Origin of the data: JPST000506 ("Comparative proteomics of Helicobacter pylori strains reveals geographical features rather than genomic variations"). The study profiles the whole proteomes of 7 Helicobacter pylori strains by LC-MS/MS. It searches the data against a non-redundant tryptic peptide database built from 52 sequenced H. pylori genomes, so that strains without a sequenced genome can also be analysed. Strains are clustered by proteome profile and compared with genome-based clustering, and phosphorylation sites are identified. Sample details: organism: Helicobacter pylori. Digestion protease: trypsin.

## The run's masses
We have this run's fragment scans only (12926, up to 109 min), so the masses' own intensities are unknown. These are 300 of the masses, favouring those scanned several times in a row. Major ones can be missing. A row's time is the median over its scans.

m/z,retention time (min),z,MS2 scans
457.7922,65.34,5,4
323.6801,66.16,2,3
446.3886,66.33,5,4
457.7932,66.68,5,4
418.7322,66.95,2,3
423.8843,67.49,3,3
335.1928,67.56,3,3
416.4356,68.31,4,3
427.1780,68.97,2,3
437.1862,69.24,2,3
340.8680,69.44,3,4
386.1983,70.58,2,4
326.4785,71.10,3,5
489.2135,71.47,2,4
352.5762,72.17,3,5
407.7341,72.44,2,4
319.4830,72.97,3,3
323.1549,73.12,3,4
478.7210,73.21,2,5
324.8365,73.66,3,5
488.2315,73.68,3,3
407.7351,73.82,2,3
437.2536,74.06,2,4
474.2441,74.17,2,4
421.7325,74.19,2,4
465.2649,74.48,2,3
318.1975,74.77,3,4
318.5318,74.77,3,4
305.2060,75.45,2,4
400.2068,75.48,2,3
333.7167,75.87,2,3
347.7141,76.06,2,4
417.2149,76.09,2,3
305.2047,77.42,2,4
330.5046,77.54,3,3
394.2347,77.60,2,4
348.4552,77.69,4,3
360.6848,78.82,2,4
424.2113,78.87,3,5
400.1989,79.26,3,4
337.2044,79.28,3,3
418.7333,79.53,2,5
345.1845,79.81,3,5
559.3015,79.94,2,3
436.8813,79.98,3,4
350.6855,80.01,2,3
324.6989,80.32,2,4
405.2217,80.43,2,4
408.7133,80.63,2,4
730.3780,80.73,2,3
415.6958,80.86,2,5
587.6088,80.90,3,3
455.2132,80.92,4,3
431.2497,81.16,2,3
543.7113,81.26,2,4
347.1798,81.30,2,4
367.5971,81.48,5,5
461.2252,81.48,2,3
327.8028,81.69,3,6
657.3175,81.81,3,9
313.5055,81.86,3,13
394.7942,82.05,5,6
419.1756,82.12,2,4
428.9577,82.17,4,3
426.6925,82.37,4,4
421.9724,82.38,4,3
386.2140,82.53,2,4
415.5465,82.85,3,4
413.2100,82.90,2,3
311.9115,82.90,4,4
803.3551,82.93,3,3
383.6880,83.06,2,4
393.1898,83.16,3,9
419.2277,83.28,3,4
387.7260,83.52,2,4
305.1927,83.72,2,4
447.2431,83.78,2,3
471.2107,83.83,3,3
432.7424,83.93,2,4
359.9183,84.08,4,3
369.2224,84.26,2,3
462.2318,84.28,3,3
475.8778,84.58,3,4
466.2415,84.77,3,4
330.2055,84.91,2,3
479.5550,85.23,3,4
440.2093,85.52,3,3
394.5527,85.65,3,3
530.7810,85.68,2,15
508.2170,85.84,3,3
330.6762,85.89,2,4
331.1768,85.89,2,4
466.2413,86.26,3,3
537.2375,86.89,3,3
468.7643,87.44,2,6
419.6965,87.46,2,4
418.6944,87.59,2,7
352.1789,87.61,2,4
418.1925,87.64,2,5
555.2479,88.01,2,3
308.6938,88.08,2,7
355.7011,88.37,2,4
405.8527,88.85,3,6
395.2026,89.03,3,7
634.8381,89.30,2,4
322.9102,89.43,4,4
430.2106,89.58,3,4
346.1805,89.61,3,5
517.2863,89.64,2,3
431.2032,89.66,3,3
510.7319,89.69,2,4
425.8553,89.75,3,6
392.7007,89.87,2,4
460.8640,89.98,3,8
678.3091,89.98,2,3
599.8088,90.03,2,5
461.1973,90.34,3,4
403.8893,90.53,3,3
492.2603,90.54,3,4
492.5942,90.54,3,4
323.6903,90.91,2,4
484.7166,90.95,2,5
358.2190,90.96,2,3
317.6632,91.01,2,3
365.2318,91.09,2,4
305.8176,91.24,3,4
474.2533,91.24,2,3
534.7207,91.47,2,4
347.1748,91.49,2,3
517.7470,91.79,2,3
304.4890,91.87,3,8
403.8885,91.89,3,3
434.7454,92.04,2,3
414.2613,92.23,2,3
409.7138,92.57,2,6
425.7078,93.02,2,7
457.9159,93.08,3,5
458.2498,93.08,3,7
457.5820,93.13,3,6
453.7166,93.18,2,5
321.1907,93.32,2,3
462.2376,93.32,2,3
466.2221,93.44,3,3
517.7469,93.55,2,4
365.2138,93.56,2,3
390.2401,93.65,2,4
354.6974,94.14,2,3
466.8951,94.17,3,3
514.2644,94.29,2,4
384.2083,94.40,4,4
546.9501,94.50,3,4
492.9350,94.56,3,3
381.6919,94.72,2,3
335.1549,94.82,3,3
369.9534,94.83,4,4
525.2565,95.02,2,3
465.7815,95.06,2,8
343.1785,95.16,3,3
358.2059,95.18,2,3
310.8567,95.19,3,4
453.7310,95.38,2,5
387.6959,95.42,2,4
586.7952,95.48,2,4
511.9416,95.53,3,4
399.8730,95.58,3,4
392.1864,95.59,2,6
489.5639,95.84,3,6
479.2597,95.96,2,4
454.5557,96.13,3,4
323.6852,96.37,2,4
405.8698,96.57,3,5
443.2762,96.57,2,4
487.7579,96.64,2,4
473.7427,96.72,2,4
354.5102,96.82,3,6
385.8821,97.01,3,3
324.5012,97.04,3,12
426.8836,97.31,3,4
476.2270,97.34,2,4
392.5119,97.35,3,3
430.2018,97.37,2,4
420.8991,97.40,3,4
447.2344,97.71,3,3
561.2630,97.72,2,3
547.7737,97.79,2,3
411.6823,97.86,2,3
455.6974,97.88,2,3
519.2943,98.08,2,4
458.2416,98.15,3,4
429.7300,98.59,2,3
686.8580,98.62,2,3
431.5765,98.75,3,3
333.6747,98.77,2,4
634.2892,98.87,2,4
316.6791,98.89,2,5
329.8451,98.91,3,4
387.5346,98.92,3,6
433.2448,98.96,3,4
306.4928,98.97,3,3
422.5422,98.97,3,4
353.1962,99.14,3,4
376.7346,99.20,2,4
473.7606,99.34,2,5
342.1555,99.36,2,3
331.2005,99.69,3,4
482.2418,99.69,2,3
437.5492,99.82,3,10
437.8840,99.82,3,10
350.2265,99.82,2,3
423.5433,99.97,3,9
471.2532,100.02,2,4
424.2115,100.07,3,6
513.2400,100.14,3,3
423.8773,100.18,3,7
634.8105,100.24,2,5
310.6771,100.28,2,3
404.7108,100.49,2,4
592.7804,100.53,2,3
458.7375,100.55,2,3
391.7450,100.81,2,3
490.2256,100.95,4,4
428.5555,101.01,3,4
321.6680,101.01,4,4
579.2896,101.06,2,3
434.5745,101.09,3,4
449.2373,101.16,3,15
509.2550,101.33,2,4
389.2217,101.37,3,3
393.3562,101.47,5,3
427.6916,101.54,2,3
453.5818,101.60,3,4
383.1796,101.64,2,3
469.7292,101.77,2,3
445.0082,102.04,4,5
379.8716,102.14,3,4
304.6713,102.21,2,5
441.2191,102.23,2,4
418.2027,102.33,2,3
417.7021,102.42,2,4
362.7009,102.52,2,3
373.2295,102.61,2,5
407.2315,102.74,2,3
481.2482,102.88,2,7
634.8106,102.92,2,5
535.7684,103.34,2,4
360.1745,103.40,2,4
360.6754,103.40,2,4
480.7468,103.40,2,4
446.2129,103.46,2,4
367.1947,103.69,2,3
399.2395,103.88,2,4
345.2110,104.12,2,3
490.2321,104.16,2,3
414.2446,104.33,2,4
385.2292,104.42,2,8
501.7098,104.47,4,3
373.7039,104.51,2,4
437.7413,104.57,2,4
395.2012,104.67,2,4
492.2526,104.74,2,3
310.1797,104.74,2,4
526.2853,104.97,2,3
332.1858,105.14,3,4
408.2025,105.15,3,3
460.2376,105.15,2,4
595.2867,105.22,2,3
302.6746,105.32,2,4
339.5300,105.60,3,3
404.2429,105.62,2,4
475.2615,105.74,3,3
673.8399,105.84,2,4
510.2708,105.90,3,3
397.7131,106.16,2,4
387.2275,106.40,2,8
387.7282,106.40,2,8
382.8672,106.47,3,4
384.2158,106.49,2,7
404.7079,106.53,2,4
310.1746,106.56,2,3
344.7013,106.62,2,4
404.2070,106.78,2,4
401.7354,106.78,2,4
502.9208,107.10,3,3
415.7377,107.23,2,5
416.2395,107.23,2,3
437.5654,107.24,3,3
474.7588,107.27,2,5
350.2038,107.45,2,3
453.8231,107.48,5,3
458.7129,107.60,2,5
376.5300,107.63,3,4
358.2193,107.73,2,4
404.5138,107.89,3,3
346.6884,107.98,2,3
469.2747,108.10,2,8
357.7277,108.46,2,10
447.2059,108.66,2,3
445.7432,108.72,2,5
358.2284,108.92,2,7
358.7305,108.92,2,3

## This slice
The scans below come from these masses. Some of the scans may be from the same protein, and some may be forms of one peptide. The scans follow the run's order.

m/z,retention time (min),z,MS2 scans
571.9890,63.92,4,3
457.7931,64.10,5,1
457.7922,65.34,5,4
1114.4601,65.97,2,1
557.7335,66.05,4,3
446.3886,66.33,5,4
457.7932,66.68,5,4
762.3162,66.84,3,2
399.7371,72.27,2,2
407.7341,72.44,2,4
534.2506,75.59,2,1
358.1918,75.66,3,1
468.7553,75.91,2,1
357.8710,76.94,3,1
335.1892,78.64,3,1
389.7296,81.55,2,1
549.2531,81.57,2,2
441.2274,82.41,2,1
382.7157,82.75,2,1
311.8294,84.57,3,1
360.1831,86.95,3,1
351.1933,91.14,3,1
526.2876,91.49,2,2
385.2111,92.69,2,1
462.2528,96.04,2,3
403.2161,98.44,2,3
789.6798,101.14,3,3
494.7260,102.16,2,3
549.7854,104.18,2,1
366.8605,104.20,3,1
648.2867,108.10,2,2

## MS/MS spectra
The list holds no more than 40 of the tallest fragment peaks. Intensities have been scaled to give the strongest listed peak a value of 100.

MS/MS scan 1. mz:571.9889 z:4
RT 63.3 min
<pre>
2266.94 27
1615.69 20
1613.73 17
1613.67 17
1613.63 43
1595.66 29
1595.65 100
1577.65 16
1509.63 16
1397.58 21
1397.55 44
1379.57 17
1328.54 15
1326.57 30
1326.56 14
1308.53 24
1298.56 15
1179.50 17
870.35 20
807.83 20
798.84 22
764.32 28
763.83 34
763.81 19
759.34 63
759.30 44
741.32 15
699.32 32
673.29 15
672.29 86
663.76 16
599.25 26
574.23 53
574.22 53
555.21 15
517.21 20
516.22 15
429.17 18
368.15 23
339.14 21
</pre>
Assignment: TEHTHSHHTEEAESVGSH[Carbamidomethyl]SE
Certainty: less likely, 30%
Lower-ranked matches: TEHTHSHHTEEAESVGSHSE[Carbamidomethyl] - less likely, 5%; none of these - more likely than not, 65%
Protein: Small ribosomal subunit protein bS6 (rpsF, P56013), if the peptide is right
Annotation, taking the likeliest candidate:
ion	m/z
GSH[Carbamidomethyl] internal	339.14
b3+	368.15
y3+	429.17
y5-H2O+	555.21
b10++	599.25
y6+	672.29
y7-H2O+	741.32
y7+	759.34
b13++	763.81
b13++ isotope	764.32
y8-H2O+	870.35
b10-H2O+	1179.50
b11-H2O+	1308.53
b11+	1326.56
b12-H2O+	1379.57
b12+	1397.58
b14-H2O+	1595.65
b14+	1613.67

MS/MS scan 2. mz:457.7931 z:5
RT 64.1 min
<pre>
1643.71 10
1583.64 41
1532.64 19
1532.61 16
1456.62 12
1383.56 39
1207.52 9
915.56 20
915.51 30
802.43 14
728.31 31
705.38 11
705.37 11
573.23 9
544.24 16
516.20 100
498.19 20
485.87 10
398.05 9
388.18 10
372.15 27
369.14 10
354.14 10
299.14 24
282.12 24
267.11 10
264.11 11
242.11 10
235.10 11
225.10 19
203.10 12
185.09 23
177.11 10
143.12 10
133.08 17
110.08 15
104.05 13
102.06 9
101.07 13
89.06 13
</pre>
Assignment: no confident match

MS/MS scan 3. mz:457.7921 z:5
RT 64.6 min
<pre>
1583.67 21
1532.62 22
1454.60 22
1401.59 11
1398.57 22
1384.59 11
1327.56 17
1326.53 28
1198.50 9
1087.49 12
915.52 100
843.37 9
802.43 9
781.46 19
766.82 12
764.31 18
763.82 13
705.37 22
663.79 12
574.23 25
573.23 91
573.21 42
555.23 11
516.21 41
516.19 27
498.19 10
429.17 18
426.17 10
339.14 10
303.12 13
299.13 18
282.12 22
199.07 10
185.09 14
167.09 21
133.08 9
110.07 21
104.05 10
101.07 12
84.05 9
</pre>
Assignment: no reliable match

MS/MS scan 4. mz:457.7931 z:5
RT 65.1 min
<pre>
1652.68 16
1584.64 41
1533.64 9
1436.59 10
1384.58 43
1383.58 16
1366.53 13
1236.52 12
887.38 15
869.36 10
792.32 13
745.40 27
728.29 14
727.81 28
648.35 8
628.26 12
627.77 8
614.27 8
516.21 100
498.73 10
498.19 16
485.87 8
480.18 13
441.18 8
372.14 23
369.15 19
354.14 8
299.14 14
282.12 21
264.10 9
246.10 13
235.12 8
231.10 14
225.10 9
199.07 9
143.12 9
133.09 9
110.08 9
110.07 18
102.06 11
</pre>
Assignment: TEHTHSH[Carbamidomethyl]HTEEAESVGSHSE
Certainty: less likely, 10%
Lower-ranked matches: TEH[Carbamidomethyl]THSHHTEEAESVGSHSE - less likely, 10%; TEHTH[Carbamidomethyl]SHHTEEAESVGSHSE - less likely, 10%; [Carbamidomethyl]-TEHTHSHHTEEAESVGSHSE - less likely, 5%; none of these - more likely than not, 65%
Protein: Small ribosomal subunit protein bS6 (rpsF, P56013), if the peptide is right
Annotation, taking the likeliest candidate:
ion	m/z
immonium E	102.06
immonium H	110.07
b2+	231.10
SH[Carbamidomethyl] internal	282.12
y6-H2O++	299.14
y3-H2O+	354.14
GSHS internal	369.15
y5-H2O+	498.19
y5+	516.21
b10++	627.77
b12++	727.81
b13++	792.32
b7-H2O+	869.36
b7+	887.38
b10-H2O+	1236.52
b11+	1383.58
b12-H2O+	1436.59
b14-H2O+	1652.68

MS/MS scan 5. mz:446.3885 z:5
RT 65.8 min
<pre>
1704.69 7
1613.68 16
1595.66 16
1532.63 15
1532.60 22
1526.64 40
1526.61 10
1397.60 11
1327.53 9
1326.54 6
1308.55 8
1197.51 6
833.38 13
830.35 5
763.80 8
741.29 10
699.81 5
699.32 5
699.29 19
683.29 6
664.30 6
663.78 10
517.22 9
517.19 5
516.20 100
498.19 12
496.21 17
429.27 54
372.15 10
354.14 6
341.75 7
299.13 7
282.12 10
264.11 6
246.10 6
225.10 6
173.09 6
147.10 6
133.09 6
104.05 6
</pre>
Assignment: TEHTHSHHTEEAESVGSHSE
Certainty: highly likely, 90%
Protein: Small ribosomal subunit protein bS6 (rpsF, P56013)
Annotation:
ion	m/z
HS internal	225.10
y6-H2O++	299.13
y3-H2O+	354.14
y3+	372.15
y5-H2O+	498.19
y5+	516.20
b11++	663.78
b12++	699.29
b7+	830.35
b10+	1197.51
b11-H2O+	1308.55
b11+	1326.54
b11+ isotope	1327.53
b12+	1397.60
b13+	1526.64
b14-H2O+	1595.66
b14+	1613.68

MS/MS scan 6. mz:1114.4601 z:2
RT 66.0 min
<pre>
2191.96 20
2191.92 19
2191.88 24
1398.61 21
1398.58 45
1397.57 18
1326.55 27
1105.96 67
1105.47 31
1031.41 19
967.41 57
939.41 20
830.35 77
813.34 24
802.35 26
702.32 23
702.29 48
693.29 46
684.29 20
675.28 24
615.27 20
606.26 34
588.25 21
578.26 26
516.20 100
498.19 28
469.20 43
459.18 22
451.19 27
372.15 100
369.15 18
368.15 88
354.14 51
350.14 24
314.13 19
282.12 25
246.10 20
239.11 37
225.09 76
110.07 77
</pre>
Same neutral mass as scan 5, at another charge and at about the same time. Shared peaks include scan 5's b7+, b11+, b12+, y3+ and y5+.
Assignment: TEHTHSHHTEEAESVGSHSE
Certainty: almost certain, 99%
Protein: Small ribosomal subunit protein bS6 (rpsF, P56013)
Annotation:
ion	m/z
immonium H	110.07
HT internal	239.11
GSH internal	282.12
b3-H2O+	350.14
y3-H2O+	354.14
b3+	368.15
GSHS internal	369.15
y3+	372.15
b4-H2O+	451.19
y4+	459.18
b4+	469.20
y5-H2O+	498.19
y5+	516.20
a5+	578.26
b5-H2O+	588.25
b5+	606.26
y6+	615.27
b6-H2O+	675.28
y7-H2O+	684.29
b6+	693.29
y7+	702.32
y8-H2O+	813.34
b7+	830.35
b8+	967.41
y10+	1031.41
parent-H2O++	1105.47
parent-NH3++	1105.96
b11+	1326.55
b12+	1397.57
y13+	1398.58

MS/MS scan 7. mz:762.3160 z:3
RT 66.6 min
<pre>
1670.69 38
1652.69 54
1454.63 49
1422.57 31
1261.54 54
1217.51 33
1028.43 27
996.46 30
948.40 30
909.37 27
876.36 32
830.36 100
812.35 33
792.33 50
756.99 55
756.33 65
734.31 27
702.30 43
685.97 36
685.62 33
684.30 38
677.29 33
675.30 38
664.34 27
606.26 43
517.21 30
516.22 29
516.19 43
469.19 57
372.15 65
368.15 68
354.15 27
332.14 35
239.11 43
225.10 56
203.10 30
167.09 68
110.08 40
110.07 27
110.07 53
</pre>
Assignment: TEHTHSHH[Carbamidomethyl]TEEAESVGSHSE
Certainty: less likely, 15%
Lower-ranked matches: TEHTHSHHTE[Carbamidomethyl]EAESVGSHSE - less likely, 10%; TEHTHSHHTEEAE[Carbamidomethyl]SVGSHSE - less likely, 5%; TEHTHSHHTEE[Carbamidomethyl]AESVGSHSE - less likely, 5%; none of these - more likely than not, 65%
Protein: Small ribosomal subunit protein bS6 (rpsF, P56013), if the peptide is right
Annotation, taking the likeliest candidate:
ion	m/z
immonium H	110.07
a2+	203.10
HS internal	225.10
b3+	368.15
y3+	372.15
y10++	516.22
b5+	606.26
y7-H2O+	684.30
y7+	702.30
parent-H2O+++	756.33
b13++	792.33
b7-H2O+	812.35
b7+	830.36
b15-H2O++	876.36
b17-H2O++	948.40
y12+	1261.54
b12+	1454.63
b14-H2O+	1652.69
b14+	1670.69

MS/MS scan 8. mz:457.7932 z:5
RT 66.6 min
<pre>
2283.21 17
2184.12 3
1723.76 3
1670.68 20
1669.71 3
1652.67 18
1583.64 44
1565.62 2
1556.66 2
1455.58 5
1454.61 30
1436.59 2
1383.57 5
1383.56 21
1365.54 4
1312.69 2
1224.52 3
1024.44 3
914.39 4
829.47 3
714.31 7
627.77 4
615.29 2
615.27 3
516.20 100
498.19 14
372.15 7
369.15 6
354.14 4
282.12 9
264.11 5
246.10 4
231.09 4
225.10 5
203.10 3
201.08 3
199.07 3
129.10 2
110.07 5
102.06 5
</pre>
Assignment: TEHTHSHH[Carbamidomethyl]TEEAESVGSHSE
Certainty: less likely, 20%
Lower-ranked matches: [Carbamidomethyl]-TEHTHSHHTEEAESVGSHSE - less likely, 20%; TEHTHSH[Carbamidomethyl]HTEEAESVGSHSE - less likely, 15%; TEH[Carbamidomethyl]THSHHTEEAESVGSHSE - less likely, 15%; none of these - less likely, 30%
Protein: Small ribosomal subunit protein bS6 (rpsF, P56013), if the peptide is right
Annotation, taking the likeliest candidate:
ion	m/z
immonium E	102.06
immonium H	110.07
a2+	203.10
HS internal	225.10
b2+	231.09
GSH-H2O internal	264.11
GSH internal	282.12
y3-H2O+	354.14
GSHS internal	369.15
y3+	372.15
y5-H2O+	498.19
y5+	516.20
y6+	615.27
b10++	627.77
b8+	1024.44
b11-H2O+	1365.54
b11+	1383.56
b12-H2O+	1436.59
b12+	1454.61
y13+	1455.58
b13-H2O+	1565.62
b13+	1583.64
b14-H2O+	1652.67
b14+	1670.68

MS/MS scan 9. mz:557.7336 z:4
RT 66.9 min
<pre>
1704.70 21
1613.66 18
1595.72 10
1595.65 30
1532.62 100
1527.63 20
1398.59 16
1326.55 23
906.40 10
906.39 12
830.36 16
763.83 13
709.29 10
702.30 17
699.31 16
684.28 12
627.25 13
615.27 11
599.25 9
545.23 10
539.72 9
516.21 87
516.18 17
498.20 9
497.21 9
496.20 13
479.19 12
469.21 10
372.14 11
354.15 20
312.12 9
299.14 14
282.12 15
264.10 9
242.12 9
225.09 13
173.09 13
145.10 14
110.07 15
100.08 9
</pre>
Same neutral mass as scan 6, at another charge. Recurring here: that scan's b4+, b7+, b11+, y3+, y5+, y6+, y7+ and y13+.
Assignment: TEHTHSHHTEEAESVGSHSE
Certainty: highly likely, 90%
Protein: Small ribosomal subunit protein bS6 (rpsF, P56013)
Annotation:
ion	m/z
GSH internal	282.12
y6-H2O++	299.14
y3-H2O+	354.15
y3+	372.14
b4+	469.21
y5-H2O+	498.20
y5+	516.21
b10++	599.25
y6+	615.27
y7-H2O+	684.28
y7+	702.30
b13++	763.83
b7+	830.36
b11+	1326.55
y13+	1398.59
b14-H2O+	1595.65
b14+	1613.66

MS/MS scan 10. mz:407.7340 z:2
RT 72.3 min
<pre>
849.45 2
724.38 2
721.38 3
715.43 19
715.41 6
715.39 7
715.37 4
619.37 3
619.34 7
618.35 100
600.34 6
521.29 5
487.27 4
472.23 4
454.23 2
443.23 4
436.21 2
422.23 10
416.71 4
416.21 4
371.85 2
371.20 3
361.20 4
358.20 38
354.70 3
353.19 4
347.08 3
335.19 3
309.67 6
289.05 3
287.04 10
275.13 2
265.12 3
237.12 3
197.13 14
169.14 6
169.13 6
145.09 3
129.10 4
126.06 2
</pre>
Assignment: VPPVSSTK
Certainty: almost certain, 99%
Protein: 3-oxoacyl-[acyl-carrier-protein] synthase 2 (A0A2Z2P6C6)
Annotation:
ion	m/z
y1-H2O+	129.10
a2+	169.13
b2+	197.13
y6++	309.67
y3+	335.19
y7++	358.20
y4+	422.23
PVSST internal	472.23
y5+	521.29
y6-H2O+	600.34
y6+	618.35
y7+	715.39

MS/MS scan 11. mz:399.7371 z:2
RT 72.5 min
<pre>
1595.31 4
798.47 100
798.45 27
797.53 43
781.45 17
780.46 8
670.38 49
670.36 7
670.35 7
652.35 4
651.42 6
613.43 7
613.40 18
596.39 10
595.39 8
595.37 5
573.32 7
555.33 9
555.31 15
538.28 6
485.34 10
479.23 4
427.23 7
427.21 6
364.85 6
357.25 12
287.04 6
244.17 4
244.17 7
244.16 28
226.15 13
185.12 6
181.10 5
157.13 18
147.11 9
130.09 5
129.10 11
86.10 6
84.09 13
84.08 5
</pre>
Assignment: KPSLEPK
Certainty: highly likely, 90%
Protein: Cysteine--tRNA ligase (cysS, P41259)
Annotation:
ion	m/z
immonium K-NH3	84.08
immonium L/I	86.10
y1-H2O+	129.10
y1-NH3+	130.09
y1+	147.11
b2+	226.15
y2+	244.17
b5-NH3+	538.28
b5+	555.31
y5+	573.32
b6+	652.35
y6+	670.38
parent+	798.47

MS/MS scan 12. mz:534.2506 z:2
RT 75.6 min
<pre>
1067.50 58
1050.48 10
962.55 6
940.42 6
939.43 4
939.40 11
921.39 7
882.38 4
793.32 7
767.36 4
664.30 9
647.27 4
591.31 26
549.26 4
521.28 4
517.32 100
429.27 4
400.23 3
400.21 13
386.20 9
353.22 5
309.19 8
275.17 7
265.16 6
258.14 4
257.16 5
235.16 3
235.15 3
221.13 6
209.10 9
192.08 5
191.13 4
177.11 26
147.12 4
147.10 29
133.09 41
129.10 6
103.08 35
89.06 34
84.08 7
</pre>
Assignment: KGDTFDEQK
Certainty: highly likely, 90%
Protein: Outer membrane protein assembly factor BamA (bamA, O25369)
Annotation:
ion	m/z
y2-H2O+	257.16
y2+	275.17
y3-H2O+	386.20
b5+	549.26
b6-NH3+	647.27
b6+	664.30
y6+	767.36
y7+	882.38
b8+	921.39
y8+	939.40
parent+	1067.50

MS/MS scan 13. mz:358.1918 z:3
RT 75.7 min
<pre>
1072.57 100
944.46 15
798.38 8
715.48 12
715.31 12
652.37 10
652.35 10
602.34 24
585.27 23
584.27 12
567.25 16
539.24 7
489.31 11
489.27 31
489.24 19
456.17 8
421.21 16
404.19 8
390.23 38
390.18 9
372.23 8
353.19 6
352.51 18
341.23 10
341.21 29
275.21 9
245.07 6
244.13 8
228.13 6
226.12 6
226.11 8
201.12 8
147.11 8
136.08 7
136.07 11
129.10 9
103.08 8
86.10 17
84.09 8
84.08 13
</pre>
Assignment: KYEYVDKK
Certainty: almost certain, 99%
Protein: 5'-nucleotidase C-terminal domain-containing protein (HG562_00500, A0AAE7TRZ0)
Annotation:
ion	m/z
immonium K-NH3	84.08
y1+	147.11
y2+	275.21
parent-NH3+++	352.51
y3-H2O+	372.23
y3+	390.23
b3+	421.21
YEY internal	456.17
y4+	489.31
b4-NH3+	567.25
b4+	584.27
y5+	652.37
b6+	798.38
y7+	944.46
parent+	1072.57

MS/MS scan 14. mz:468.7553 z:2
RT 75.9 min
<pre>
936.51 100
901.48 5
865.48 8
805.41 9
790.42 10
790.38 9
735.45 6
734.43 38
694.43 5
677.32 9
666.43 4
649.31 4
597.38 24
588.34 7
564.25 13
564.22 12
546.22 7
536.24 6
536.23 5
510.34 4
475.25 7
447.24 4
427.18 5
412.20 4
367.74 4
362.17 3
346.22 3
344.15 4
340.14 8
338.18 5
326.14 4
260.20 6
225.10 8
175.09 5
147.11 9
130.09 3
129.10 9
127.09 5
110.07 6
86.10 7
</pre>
Assignment: AMHSHILK
Certainty: more likely than not, 70%
Lower-ranked matches: AMHSHIIK - less likely, 30%
Protein: a variant or close relative of Phosphate acetyltransferase (pta, A0AAE7PEX6)
Annotation, taking the likeliest candidate:
ion	m/z
immonium L/I	86.10
immonium H	110.07
y1-H2O+	129.10
y1-NH3+	130.09
y1+	147.11
a2+	175.09
y2+	260.20
SHI internal	338.18
b3+	340.14
b4+	427.18
HSHI internal	475.25
y4+	510.34
a5+	536.24
b5-H2O+	546.22
b5+	564.25
y5+	597.38
b6+	677.32
y6+	734.43
b7+	790.42
y7+	865.48
parent+	936.51

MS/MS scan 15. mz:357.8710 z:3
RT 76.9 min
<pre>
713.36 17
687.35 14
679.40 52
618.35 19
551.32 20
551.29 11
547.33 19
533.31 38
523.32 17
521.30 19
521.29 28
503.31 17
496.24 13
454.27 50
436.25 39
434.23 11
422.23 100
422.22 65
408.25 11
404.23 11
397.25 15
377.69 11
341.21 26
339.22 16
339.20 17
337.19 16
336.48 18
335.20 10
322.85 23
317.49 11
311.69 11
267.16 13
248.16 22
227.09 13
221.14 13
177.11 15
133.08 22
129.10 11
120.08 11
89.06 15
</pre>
Compared with scan 10, the neutral mass is about 257.14 Da heavier. Recurring here: that scan's y4+, y5+ and y6+. Shifted by that mass: that scan's b2+ to 454.27 (b4+ here).
Assignment: EKVPPVSSTK
Certainty: highly likely, 95%
Protein: 3-oxoacyl-[acyl-carrier-protein] synthase 2 (A0A2Z2P6C6)
Annotation:
ion	m/z
y1-H2O+	129.10
y2+	248.16
b5-H2O++	267.16
y3+	335.20
b3-H2O+	339.20
y4+	422.23
b4-H2O+	436.25
b4+	454.27
y5+	521.29
b5-H2O+	533.31
b5+	551.32
y6+	618.35

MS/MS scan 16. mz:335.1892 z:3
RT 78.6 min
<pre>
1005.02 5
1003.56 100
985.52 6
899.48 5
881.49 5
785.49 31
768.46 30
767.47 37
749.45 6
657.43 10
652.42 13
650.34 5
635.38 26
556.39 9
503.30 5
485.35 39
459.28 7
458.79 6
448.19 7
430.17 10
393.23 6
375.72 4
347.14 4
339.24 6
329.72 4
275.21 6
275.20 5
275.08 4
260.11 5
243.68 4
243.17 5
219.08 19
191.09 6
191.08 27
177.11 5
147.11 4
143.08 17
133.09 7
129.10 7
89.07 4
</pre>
Assignment: SMQTAPIKK
Certainty: almost certain, 99%
Protein: 3-methyl-2-oxobutanoate hydroxymethyltransferase (panB, O25698)
Annotation:
ion	m/z
y1+	147.11
b2+	219.08
y4++	243.17
MQ internal	260.11
y2+	275.21
b3+	347.14
b4-H2O+	430.17
b4+	448.19
y4+	485.35
y5+	556.39
y6+	657.43
y7-H2O+	767.47
y7-NH3+	768.46
y7+	785.49

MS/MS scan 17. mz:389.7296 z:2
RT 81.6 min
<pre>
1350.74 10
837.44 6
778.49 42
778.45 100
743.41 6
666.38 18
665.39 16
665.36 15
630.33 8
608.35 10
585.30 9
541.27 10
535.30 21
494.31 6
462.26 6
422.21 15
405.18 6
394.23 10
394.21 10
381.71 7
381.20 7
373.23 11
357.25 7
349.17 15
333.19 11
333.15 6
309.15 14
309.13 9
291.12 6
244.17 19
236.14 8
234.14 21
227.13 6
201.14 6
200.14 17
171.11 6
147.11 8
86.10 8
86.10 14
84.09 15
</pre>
Assignment: IGNHLPK
Certainty: almost certain, 98%
Protein: PDZ domain-containing protein (CV728_07710, A0A518YH23)
Annotation:
ion	m/z
immonium L/I	86.10
y2+	244.17
y6++	333.19
y3+	357.25
b4-NH3+	405.18
b4+	422.21
y4+	494.31
b5+	535.30
y5+	608.35
y6+	665.36

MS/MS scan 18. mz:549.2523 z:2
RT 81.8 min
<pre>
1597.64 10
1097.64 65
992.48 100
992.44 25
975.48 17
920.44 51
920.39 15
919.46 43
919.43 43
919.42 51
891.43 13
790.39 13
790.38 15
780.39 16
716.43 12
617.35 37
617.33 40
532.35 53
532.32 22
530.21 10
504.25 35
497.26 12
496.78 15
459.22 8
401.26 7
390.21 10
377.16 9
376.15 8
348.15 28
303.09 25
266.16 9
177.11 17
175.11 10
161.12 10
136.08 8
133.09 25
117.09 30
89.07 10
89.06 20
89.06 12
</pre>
Assignment: not identified

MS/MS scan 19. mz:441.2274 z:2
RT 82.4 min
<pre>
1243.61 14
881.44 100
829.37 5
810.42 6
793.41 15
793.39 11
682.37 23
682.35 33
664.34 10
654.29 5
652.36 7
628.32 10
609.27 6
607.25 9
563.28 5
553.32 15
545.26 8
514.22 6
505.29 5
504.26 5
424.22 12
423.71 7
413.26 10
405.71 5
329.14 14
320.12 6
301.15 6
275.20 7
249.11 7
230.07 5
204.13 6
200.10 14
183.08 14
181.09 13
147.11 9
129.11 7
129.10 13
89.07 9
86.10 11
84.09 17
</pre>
Assignment: AQEFMKK
Certainty: almost certain, 98%
Protein: ATP synthase gamma chain (atpG, Q9ZK80)
Annotation:
ion	m/z
y1-H2O+	129.10
b2-NH3+	183.08
b2+	200.10
a3+	301.15
b3+	329.14
y6++	405.71
y4+	553.32
b5+	607.25
y5-H2O+	664.34
y5+	682.37
y6-NH3+	793.39
y6+	810.42

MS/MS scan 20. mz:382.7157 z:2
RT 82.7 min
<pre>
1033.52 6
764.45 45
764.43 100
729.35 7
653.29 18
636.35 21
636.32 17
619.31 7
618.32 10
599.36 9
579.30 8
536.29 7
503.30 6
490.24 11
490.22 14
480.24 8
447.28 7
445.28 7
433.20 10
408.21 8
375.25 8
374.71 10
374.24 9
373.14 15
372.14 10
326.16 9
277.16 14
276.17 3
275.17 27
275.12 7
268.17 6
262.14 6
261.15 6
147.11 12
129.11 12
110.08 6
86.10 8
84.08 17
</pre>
Assignment: KGVFADK
Certainty: almost certain, 98%
Protein: Phenylalanine--tRNA ligase alpha subunit (pheS, P56146)
Annotation:
ion	m/z
y1+	147.11
y2+	262.14
y4+	480.24
b5+	503.30
y5+	579.30
b6+	618.32
y6-NH3+	619.31
y6+	636.35
parent+	764.43

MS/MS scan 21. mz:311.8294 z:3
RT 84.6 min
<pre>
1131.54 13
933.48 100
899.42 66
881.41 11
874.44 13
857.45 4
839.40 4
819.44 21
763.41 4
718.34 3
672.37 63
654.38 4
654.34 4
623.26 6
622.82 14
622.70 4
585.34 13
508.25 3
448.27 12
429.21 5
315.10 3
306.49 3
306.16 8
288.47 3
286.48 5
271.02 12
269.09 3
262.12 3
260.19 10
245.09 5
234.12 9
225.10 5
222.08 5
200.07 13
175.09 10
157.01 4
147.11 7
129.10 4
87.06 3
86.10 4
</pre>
Assignment: NFSHSTIK
Certainty: almost certain, 99%
Protein: a variant or close relative of 4-diphosphocytidyl-2-C-methyl-D-erythritol kinase (ispE, A0AAE7DV40)
Annotation:
ion	m/z
y1-H2O+	129.10
y1+	147.11
a2+	234.12
b2-NH3+	245.09
y2+	260.19
b2+	262.12
parent-NH3+++	306.16
y4+	448.27
y5+	585.34
y6+	672.37
y7+	819.44
parent+	933.48

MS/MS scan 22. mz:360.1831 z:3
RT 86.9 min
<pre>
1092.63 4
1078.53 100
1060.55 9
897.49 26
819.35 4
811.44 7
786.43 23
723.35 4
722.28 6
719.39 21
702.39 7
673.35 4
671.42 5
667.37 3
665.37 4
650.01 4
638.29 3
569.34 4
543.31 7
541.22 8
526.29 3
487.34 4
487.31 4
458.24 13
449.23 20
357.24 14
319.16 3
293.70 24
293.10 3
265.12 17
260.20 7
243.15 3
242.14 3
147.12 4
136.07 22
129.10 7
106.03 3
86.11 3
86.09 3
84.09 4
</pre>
Assignment: YEDKGEPLK
Certainty: almost certain, 98%
Protein: (Fe-S)-binding protein (EC547_03730, A0AB37V004)
Annotation:
ion	m/z
y1-H2O+	129.10
immonium Y	136.07
y2+	260.20
a2+	265.12
y3+	357.24
y8-H2O++	449.23
y8++	458.24
y5-NH3+	526.29
y5+	543.31
b6+	722.28
y7+	786.43
b7+	819.35
parent+	1078.53

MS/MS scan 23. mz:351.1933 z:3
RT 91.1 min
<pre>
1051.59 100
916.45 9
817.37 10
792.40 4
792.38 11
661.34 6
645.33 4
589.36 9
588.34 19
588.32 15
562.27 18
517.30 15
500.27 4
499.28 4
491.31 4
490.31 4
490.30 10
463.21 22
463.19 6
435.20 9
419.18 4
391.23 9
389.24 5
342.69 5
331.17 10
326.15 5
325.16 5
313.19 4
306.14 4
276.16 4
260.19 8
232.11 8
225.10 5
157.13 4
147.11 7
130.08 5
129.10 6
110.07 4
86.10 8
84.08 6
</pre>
Assignment: HSTHVVMLK
Certainty: almost certain, 99%
Protein: Probable iron chelatin transport ATP-binding protein HP_0888 (HP_0888, O05732) (or a close relative)
Annotation:
ion	m/z
immonium L/I	86.10
y1+	147.11
b2+	225.10
b4++	232.11
y2+	260.19
b3+	326.15
b6++	331.17
y3+	391.23
b4+	463.21
y4+	490.31
b5+	562.27
b6+	661.34
b7+	792.38

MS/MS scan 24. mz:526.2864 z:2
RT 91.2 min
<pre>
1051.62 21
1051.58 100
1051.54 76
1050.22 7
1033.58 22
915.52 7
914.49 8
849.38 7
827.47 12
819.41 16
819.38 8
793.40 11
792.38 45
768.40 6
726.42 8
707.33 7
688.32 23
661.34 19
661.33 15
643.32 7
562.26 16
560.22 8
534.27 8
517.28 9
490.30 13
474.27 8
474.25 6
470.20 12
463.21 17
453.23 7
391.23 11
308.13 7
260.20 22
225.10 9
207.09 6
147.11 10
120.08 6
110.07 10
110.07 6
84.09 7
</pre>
Same neutral mass as scan 23, at another charge and at about the same time. Recurring here: scan 23's b2+, b4+, b6+, b7+, y1+, y2+ and y3+.
Assignment: HSTHVVMLK
Certainty: almost certain, 99%
Protein: Probable iron chelatin transport ATP-binding protein HP_0888 (HP_0888, O05732) (or a close relative)
Annotation:
ion	m/z
y1+	147.11
b2-H2O+	207.09
b2+	225.10
y2+	260.20
b3-H2O+	308.13
y3+	391.23
b8++	453.23
b4+	463.21
y4+	490.30
parent-H2O++	517.28
b6-H2O+	643.32
b6+	661.34
y6+	726.42
b7+	792.38
y7+	827.47
y8+	914.49

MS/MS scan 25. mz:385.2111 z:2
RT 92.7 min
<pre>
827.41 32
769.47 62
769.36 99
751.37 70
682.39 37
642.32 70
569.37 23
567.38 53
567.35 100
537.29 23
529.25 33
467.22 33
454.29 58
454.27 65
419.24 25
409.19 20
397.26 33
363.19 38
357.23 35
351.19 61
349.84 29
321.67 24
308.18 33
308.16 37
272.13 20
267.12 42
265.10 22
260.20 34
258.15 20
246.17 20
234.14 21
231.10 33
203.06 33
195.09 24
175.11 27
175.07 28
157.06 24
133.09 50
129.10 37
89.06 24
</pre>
Assignment: SDLGHLK
Certainty: almost certain, 99%
Protein: Biotin carboxyl carrier protein of acetyl-CoA carboxylase (B0X56_06820, A0ABD6QVW9)
Annotation:
ion	m/z
y1-H2O+	129.10
b2+	203.06
y2+	260.20
y3+	397.26
y4+	454.27
y5+	567.35
y6+	682.39

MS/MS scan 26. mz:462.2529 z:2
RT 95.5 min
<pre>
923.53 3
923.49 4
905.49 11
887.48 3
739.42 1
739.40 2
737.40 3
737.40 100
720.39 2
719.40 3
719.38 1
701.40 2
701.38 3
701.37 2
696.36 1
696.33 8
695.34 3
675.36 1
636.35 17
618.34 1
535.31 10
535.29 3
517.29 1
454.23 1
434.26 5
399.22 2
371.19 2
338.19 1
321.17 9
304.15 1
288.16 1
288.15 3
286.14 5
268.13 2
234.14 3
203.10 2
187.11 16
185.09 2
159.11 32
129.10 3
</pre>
Assignment: SVTTTISSK
Certainty: almost certain, 99%
Protein: BabA (babA, A0A0A8TSL2)
Annotation:
ion	m/z
y1-H2O+	129.10
a2+	159.11
b2+	187.11
y2+	234.14
b3+	288.15
y3-NH3+	304.15
y3+	321.17
b4-H2O+	371.19
y4+	434.26
y5-H2O+	517.29
y5+	535.31
y6-H2O+	618.34
y6+	636.35
y7-H2O+	719.40
y7+	737.40

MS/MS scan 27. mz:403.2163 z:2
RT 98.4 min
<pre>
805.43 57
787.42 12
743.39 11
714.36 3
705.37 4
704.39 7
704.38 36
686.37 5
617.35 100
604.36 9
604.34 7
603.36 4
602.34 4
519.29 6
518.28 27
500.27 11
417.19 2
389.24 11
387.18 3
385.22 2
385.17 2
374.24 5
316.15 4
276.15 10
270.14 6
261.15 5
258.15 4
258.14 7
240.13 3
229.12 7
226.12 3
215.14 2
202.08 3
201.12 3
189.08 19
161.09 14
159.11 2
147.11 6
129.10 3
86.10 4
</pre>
Assignment: TSVEIEK
Certainty: almost certain, 99%
Protein: Beta sliding clamp (dnaN, Q9ZLX4)
Annotation:
ion	m/z
y1+	147.11
a2+	161.09
b2+	189.08
VE-CO internal	201.12
VE internal	229.12
y2-H2O+	258.14
b3-H2O+	270.14
y2+	276.15
y3+	389.24
b4+	417.19
y4-H2O+	500.27
y4+	518.28
y5+	617.35
y6-H2O+	686.37
y6+	704.38
parent+	805.43

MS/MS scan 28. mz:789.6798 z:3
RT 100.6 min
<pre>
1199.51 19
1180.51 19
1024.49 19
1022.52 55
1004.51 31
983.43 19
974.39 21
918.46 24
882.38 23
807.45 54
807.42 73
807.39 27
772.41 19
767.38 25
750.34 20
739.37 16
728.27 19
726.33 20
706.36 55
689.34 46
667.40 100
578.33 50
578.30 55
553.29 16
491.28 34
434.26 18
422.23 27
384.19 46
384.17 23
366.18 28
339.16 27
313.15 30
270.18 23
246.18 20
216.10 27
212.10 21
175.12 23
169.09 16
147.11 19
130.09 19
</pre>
Assignment: APNTPASGAN[Deamidated]GDGSM[Oxidation]SQTQSGSTVK
Certainty: more likely than not, 80%
Lower-ranked matches: none of these - less likely, 20%
Protein: Protease 1 (P15636, Achromobacter lyticus), a common contaminant, if the peptide is right
Annotation:
ion	m/z
y1-NH3+	130.09
y1+	147.11
b2+	169.09
NT internal	216.10
y2+	246.18
PNT internal	313.15
b4-H2O+	366.18
b4+	384.19
y4+	434.26
y5+	491.28
y6+	578.30
y7-NH3+	689.34
y7+	706.36
b9-NH3+	750.34
y8+	807.42
b10+	882.38
y9-NH3+	918.46
y21-H2O++	983.43
y10-H2O+	1004.51
y10+	1022.52

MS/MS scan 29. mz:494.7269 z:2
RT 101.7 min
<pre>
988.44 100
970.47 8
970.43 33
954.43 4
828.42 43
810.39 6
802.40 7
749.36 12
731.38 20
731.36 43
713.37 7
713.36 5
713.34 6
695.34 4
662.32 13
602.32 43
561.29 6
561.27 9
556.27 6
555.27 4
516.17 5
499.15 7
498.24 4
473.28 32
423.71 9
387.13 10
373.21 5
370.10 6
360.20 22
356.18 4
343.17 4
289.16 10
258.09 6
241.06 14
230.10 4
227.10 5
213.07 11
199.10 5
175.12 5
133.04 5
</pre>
Assignment: C[Carbamidomethyl]PEELANR
Certainty: almost certain, 99%
Protein: 3-oxoacyl-[acyl-carrier-protein] synthase 2 (A0A2Z2P6C6)
Annotation:
ion	m/z
a1+	133.04
y1+	175.12
a2+	230.10
b2+	258.09
y2+	289.16
y3-NH3+	343.17
y3+	360.20
b3+	387.13
y4+	473.28
b4+	516.17
y5+	602.32
y6-H2O+	713.36
y6+	731.36
y7-H2O+	810.39
y7+	828.42
parent+	988.44

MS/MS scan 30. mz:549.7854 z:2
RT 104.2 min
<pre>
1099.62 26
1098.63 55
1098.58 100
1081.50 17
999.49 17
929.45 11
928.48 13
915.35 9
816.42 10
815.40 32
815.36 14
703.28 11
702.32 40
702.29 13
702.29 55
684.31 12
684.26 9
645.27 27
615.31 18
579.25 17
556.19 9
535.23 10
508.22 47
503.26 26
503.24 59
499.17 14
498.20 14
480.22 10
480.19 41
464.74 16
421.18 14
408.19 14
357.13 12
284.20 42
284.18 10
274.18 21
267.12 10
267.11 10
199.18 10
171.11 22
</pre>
Assignment: VALIGHSGC[Carbamidomethyl]GK
Certainty: almost certain, 99%
Protein: Multidrug transporter (BB406_02695, A0A083YGM0)
Annotation:
ion	m/z
b2+	171.11
b3+	284.20
y8++	408.19
y4+	421.18
y9++	464.74
y5+	508.22
y6+	645.27
y7+	702.29
y8+	815.40
y9+	928.48
y10+	999.49

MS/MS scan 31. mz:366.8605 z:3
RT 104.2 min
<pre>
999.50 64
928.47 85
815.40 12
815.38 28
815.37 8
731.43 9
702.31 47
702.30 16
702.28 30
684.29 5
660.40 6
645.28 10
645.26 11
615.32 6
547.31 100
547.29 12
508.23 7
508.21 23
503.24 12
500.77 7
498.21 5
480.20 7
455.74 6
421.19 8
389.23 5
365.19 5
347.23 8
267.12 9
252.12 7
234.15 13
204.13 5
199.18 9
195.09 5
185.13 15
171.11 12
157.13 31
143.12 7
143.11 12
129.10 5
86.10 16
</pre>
Same neutral mass as scan 30, in a different charge state and at about the same time. The peaks in common include scan 30's b2+, y4+, y5+, y6+, y7+, y8+, y9+ and y10+.
Assignment: VALIGHSGC[Carbamidomethyl]GK
Certainty: almost certain, 99%
Protein: Multidrug transporter (BB406_02695, A0A083YGM0)
Annotation:
ion	m/z
y1-H2O+	129.10
b2+	171.11
y2+	204.13
y4+	421.19
y9-H2O++	455.74
y5+	508.21
y6+	645.28
y7-H2O+	684.29
y7+	702.30
y8+	815.38
y9+	928.47
y10+	999.50

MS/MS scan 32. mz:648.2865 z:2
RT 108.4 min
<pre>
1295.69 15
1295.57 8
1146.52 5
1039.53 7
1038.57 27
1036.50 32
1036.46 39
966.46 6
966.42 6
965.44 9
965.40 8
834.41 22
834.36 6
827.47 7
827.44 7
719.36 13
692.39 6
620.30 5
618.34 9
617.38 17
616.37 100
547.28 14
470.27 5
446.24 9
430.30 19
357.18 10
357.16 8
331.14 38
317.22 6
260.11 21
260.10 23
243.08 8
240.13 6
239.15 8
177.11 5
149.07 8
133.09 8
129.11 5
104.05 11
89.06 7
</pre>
Assignment: MQAMDTATNNAK
Certainty: almost certain, 99%
Protein: ATP synthase gamma chain (atpG, Q9ZK80)
Annotation:
ion	m/z
immonium M	104.05
b2-NH3+	243.08
b2+	260.11
b3+	331.14
y4+	446.24
y5+	547.28
y7+	719.36
y8+	834.41
y9+	965.44
y10+	1036.46
y11-H2O+	1146.52
parent+	1295.57

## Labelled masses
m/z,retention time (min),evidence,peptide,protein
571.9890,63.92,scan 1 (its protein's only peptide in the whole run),TEHTHSHHTEEAESVGSH[Carbamidomethyl]SE (only a guess),"rpsF, if the peptide is right (rests on one peptide)"
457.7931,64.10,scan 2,unlabelled,-
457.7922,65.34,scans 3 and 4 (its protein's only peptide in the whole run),TEHTHSH[Carbamidomethyl]HTEEAESVGSHSE (only a guess),"rpsF, if the peptide is right (rests on one peptide)"
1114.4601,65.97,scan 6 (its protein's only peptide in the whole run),TEHTHSHHTEEAESVGSHSE,rpsF (rests on one peptide)
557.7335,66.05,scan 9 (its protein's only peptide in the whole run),TEHTHSHHTEEAESVGSHSE,rpsF (rests on one peptide)
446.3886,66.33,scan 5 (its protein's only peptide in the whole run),TEHTHSHHTEEAESVGSHSE,rpsF (rests on one peptide)
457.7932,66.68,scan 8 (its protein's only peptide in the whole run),TEHTHSHH[Carbamidomethyl]TEEAESVGSHSE (only a guess),"rpsF, if the peptide is right (rests on one peptide)"
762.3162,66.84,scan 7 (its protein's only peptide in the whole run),TEHTHSHH[Carbamidomethyl]TEEAESVGSHSE (only a guess),"rpsF, if the peptide is right (rests on one peptide)"
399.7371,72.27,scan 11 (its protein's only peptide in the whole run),KPSLEPK,cysS (rests on one peptide)
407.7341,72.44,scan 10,VPPVSSTK,3-oxoacyl-[acyl-carrier-protein] synthase 2 (A0A2Z2P6C6)
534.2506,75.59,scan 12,KGDTFDEQK,bamA
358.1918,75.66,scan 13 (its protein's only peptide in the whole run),KYEYVDKK,5'-nucleotidase C-terminal domain-containing protein (A0AAE7TRZ0) (rests on one peptide)
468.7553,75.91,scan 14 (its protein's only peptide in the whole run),AMHSHILK (I or L uncertain),a variant or close relative of pta (rests on one peptide)
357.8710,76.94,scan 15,EKVPPVSSTK,3-oxoacyl-[acyl-carrier-protein] synthase 2 (A0A2Z2P6C6)
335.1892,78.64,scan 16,SMQTAPIKK,panB
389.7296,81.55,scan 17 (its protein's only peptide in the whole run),IGNHLPK,PDZ domain-containing protein (A0A518YH23) (rests on one peptide)
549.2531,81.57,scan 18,unlabelled,-
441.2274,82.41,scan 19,AQEFMKK,atpG
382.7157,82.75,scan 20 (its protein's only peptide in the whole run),KGVFADK,pheS (rests on one peptide)
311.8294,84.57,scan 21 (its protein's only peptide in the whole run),NFSHSTIK,a variant or close relative of ispE (rests on one peptide)
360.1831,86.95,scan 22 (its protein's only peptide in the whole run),YEDKGEPLK,(Fe-S)-binding protein (A0AB37V004) (rests on one peptide)
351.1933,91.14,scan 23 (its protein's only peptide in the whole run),HSTHVVMLK,HP_0888 (or a close relative) (rests on one peptide)
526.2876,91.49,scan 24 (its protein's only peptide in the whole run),HSTHVVMLK,HP_0888 (or a close relative) (rests on one peptide)
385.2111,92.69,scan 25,SDLGHLK,Biotin carboxyl carrier protein of acetyl-CoA carboxylase (A0ABD6QVW9)
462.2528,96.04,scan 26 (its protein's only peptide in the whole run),SVTTTISSK,babA (rests on one peptide)
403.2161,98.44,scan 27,TSVEIEK,dnaN
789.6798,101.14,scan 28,APNTPASGAN[Deamidated]GDGSM[Oxidation]SQTQSGSTVK (uncertain),"Protease 1 (P15636) of Achromobacter lyticus, a contaminant, if the peptide is right"
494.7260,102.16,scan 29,C[Carbamidomethyl]PEELANR,3-oxoacyl-[acyl-carrier-protein] synthase 2 (A0A2Z2P6C6)
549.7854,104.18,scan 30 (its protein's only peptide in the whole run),VALIGHSGC[Carbamidomethyl]GK,Multidrug transporter (A0A083YGM0) (rests on one peptide)
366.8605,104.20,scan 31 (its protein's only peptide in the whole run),VALIGHSGC[Carbamidomethyl]GK,Multidrug transporter (A0A083YGM0) (rests on one peptide)
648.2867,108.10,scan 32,MQAMDTATNNAK,atpG

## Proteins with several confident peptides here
- Scans 10, 15 and 29: 3 peptides of 3-oxoacyl-[acyl-carrier-protein] synthase 2 (A0A2Z2P6C6). These scans cover residues 97-104 and 328-337 of its 413 residues.
- Scans 19 and 32: 2 peptides of ATP synthase gamma chain (atpG, Q9ZK80). These scans cover residues 157-163 and 257-268 of its 301 residues.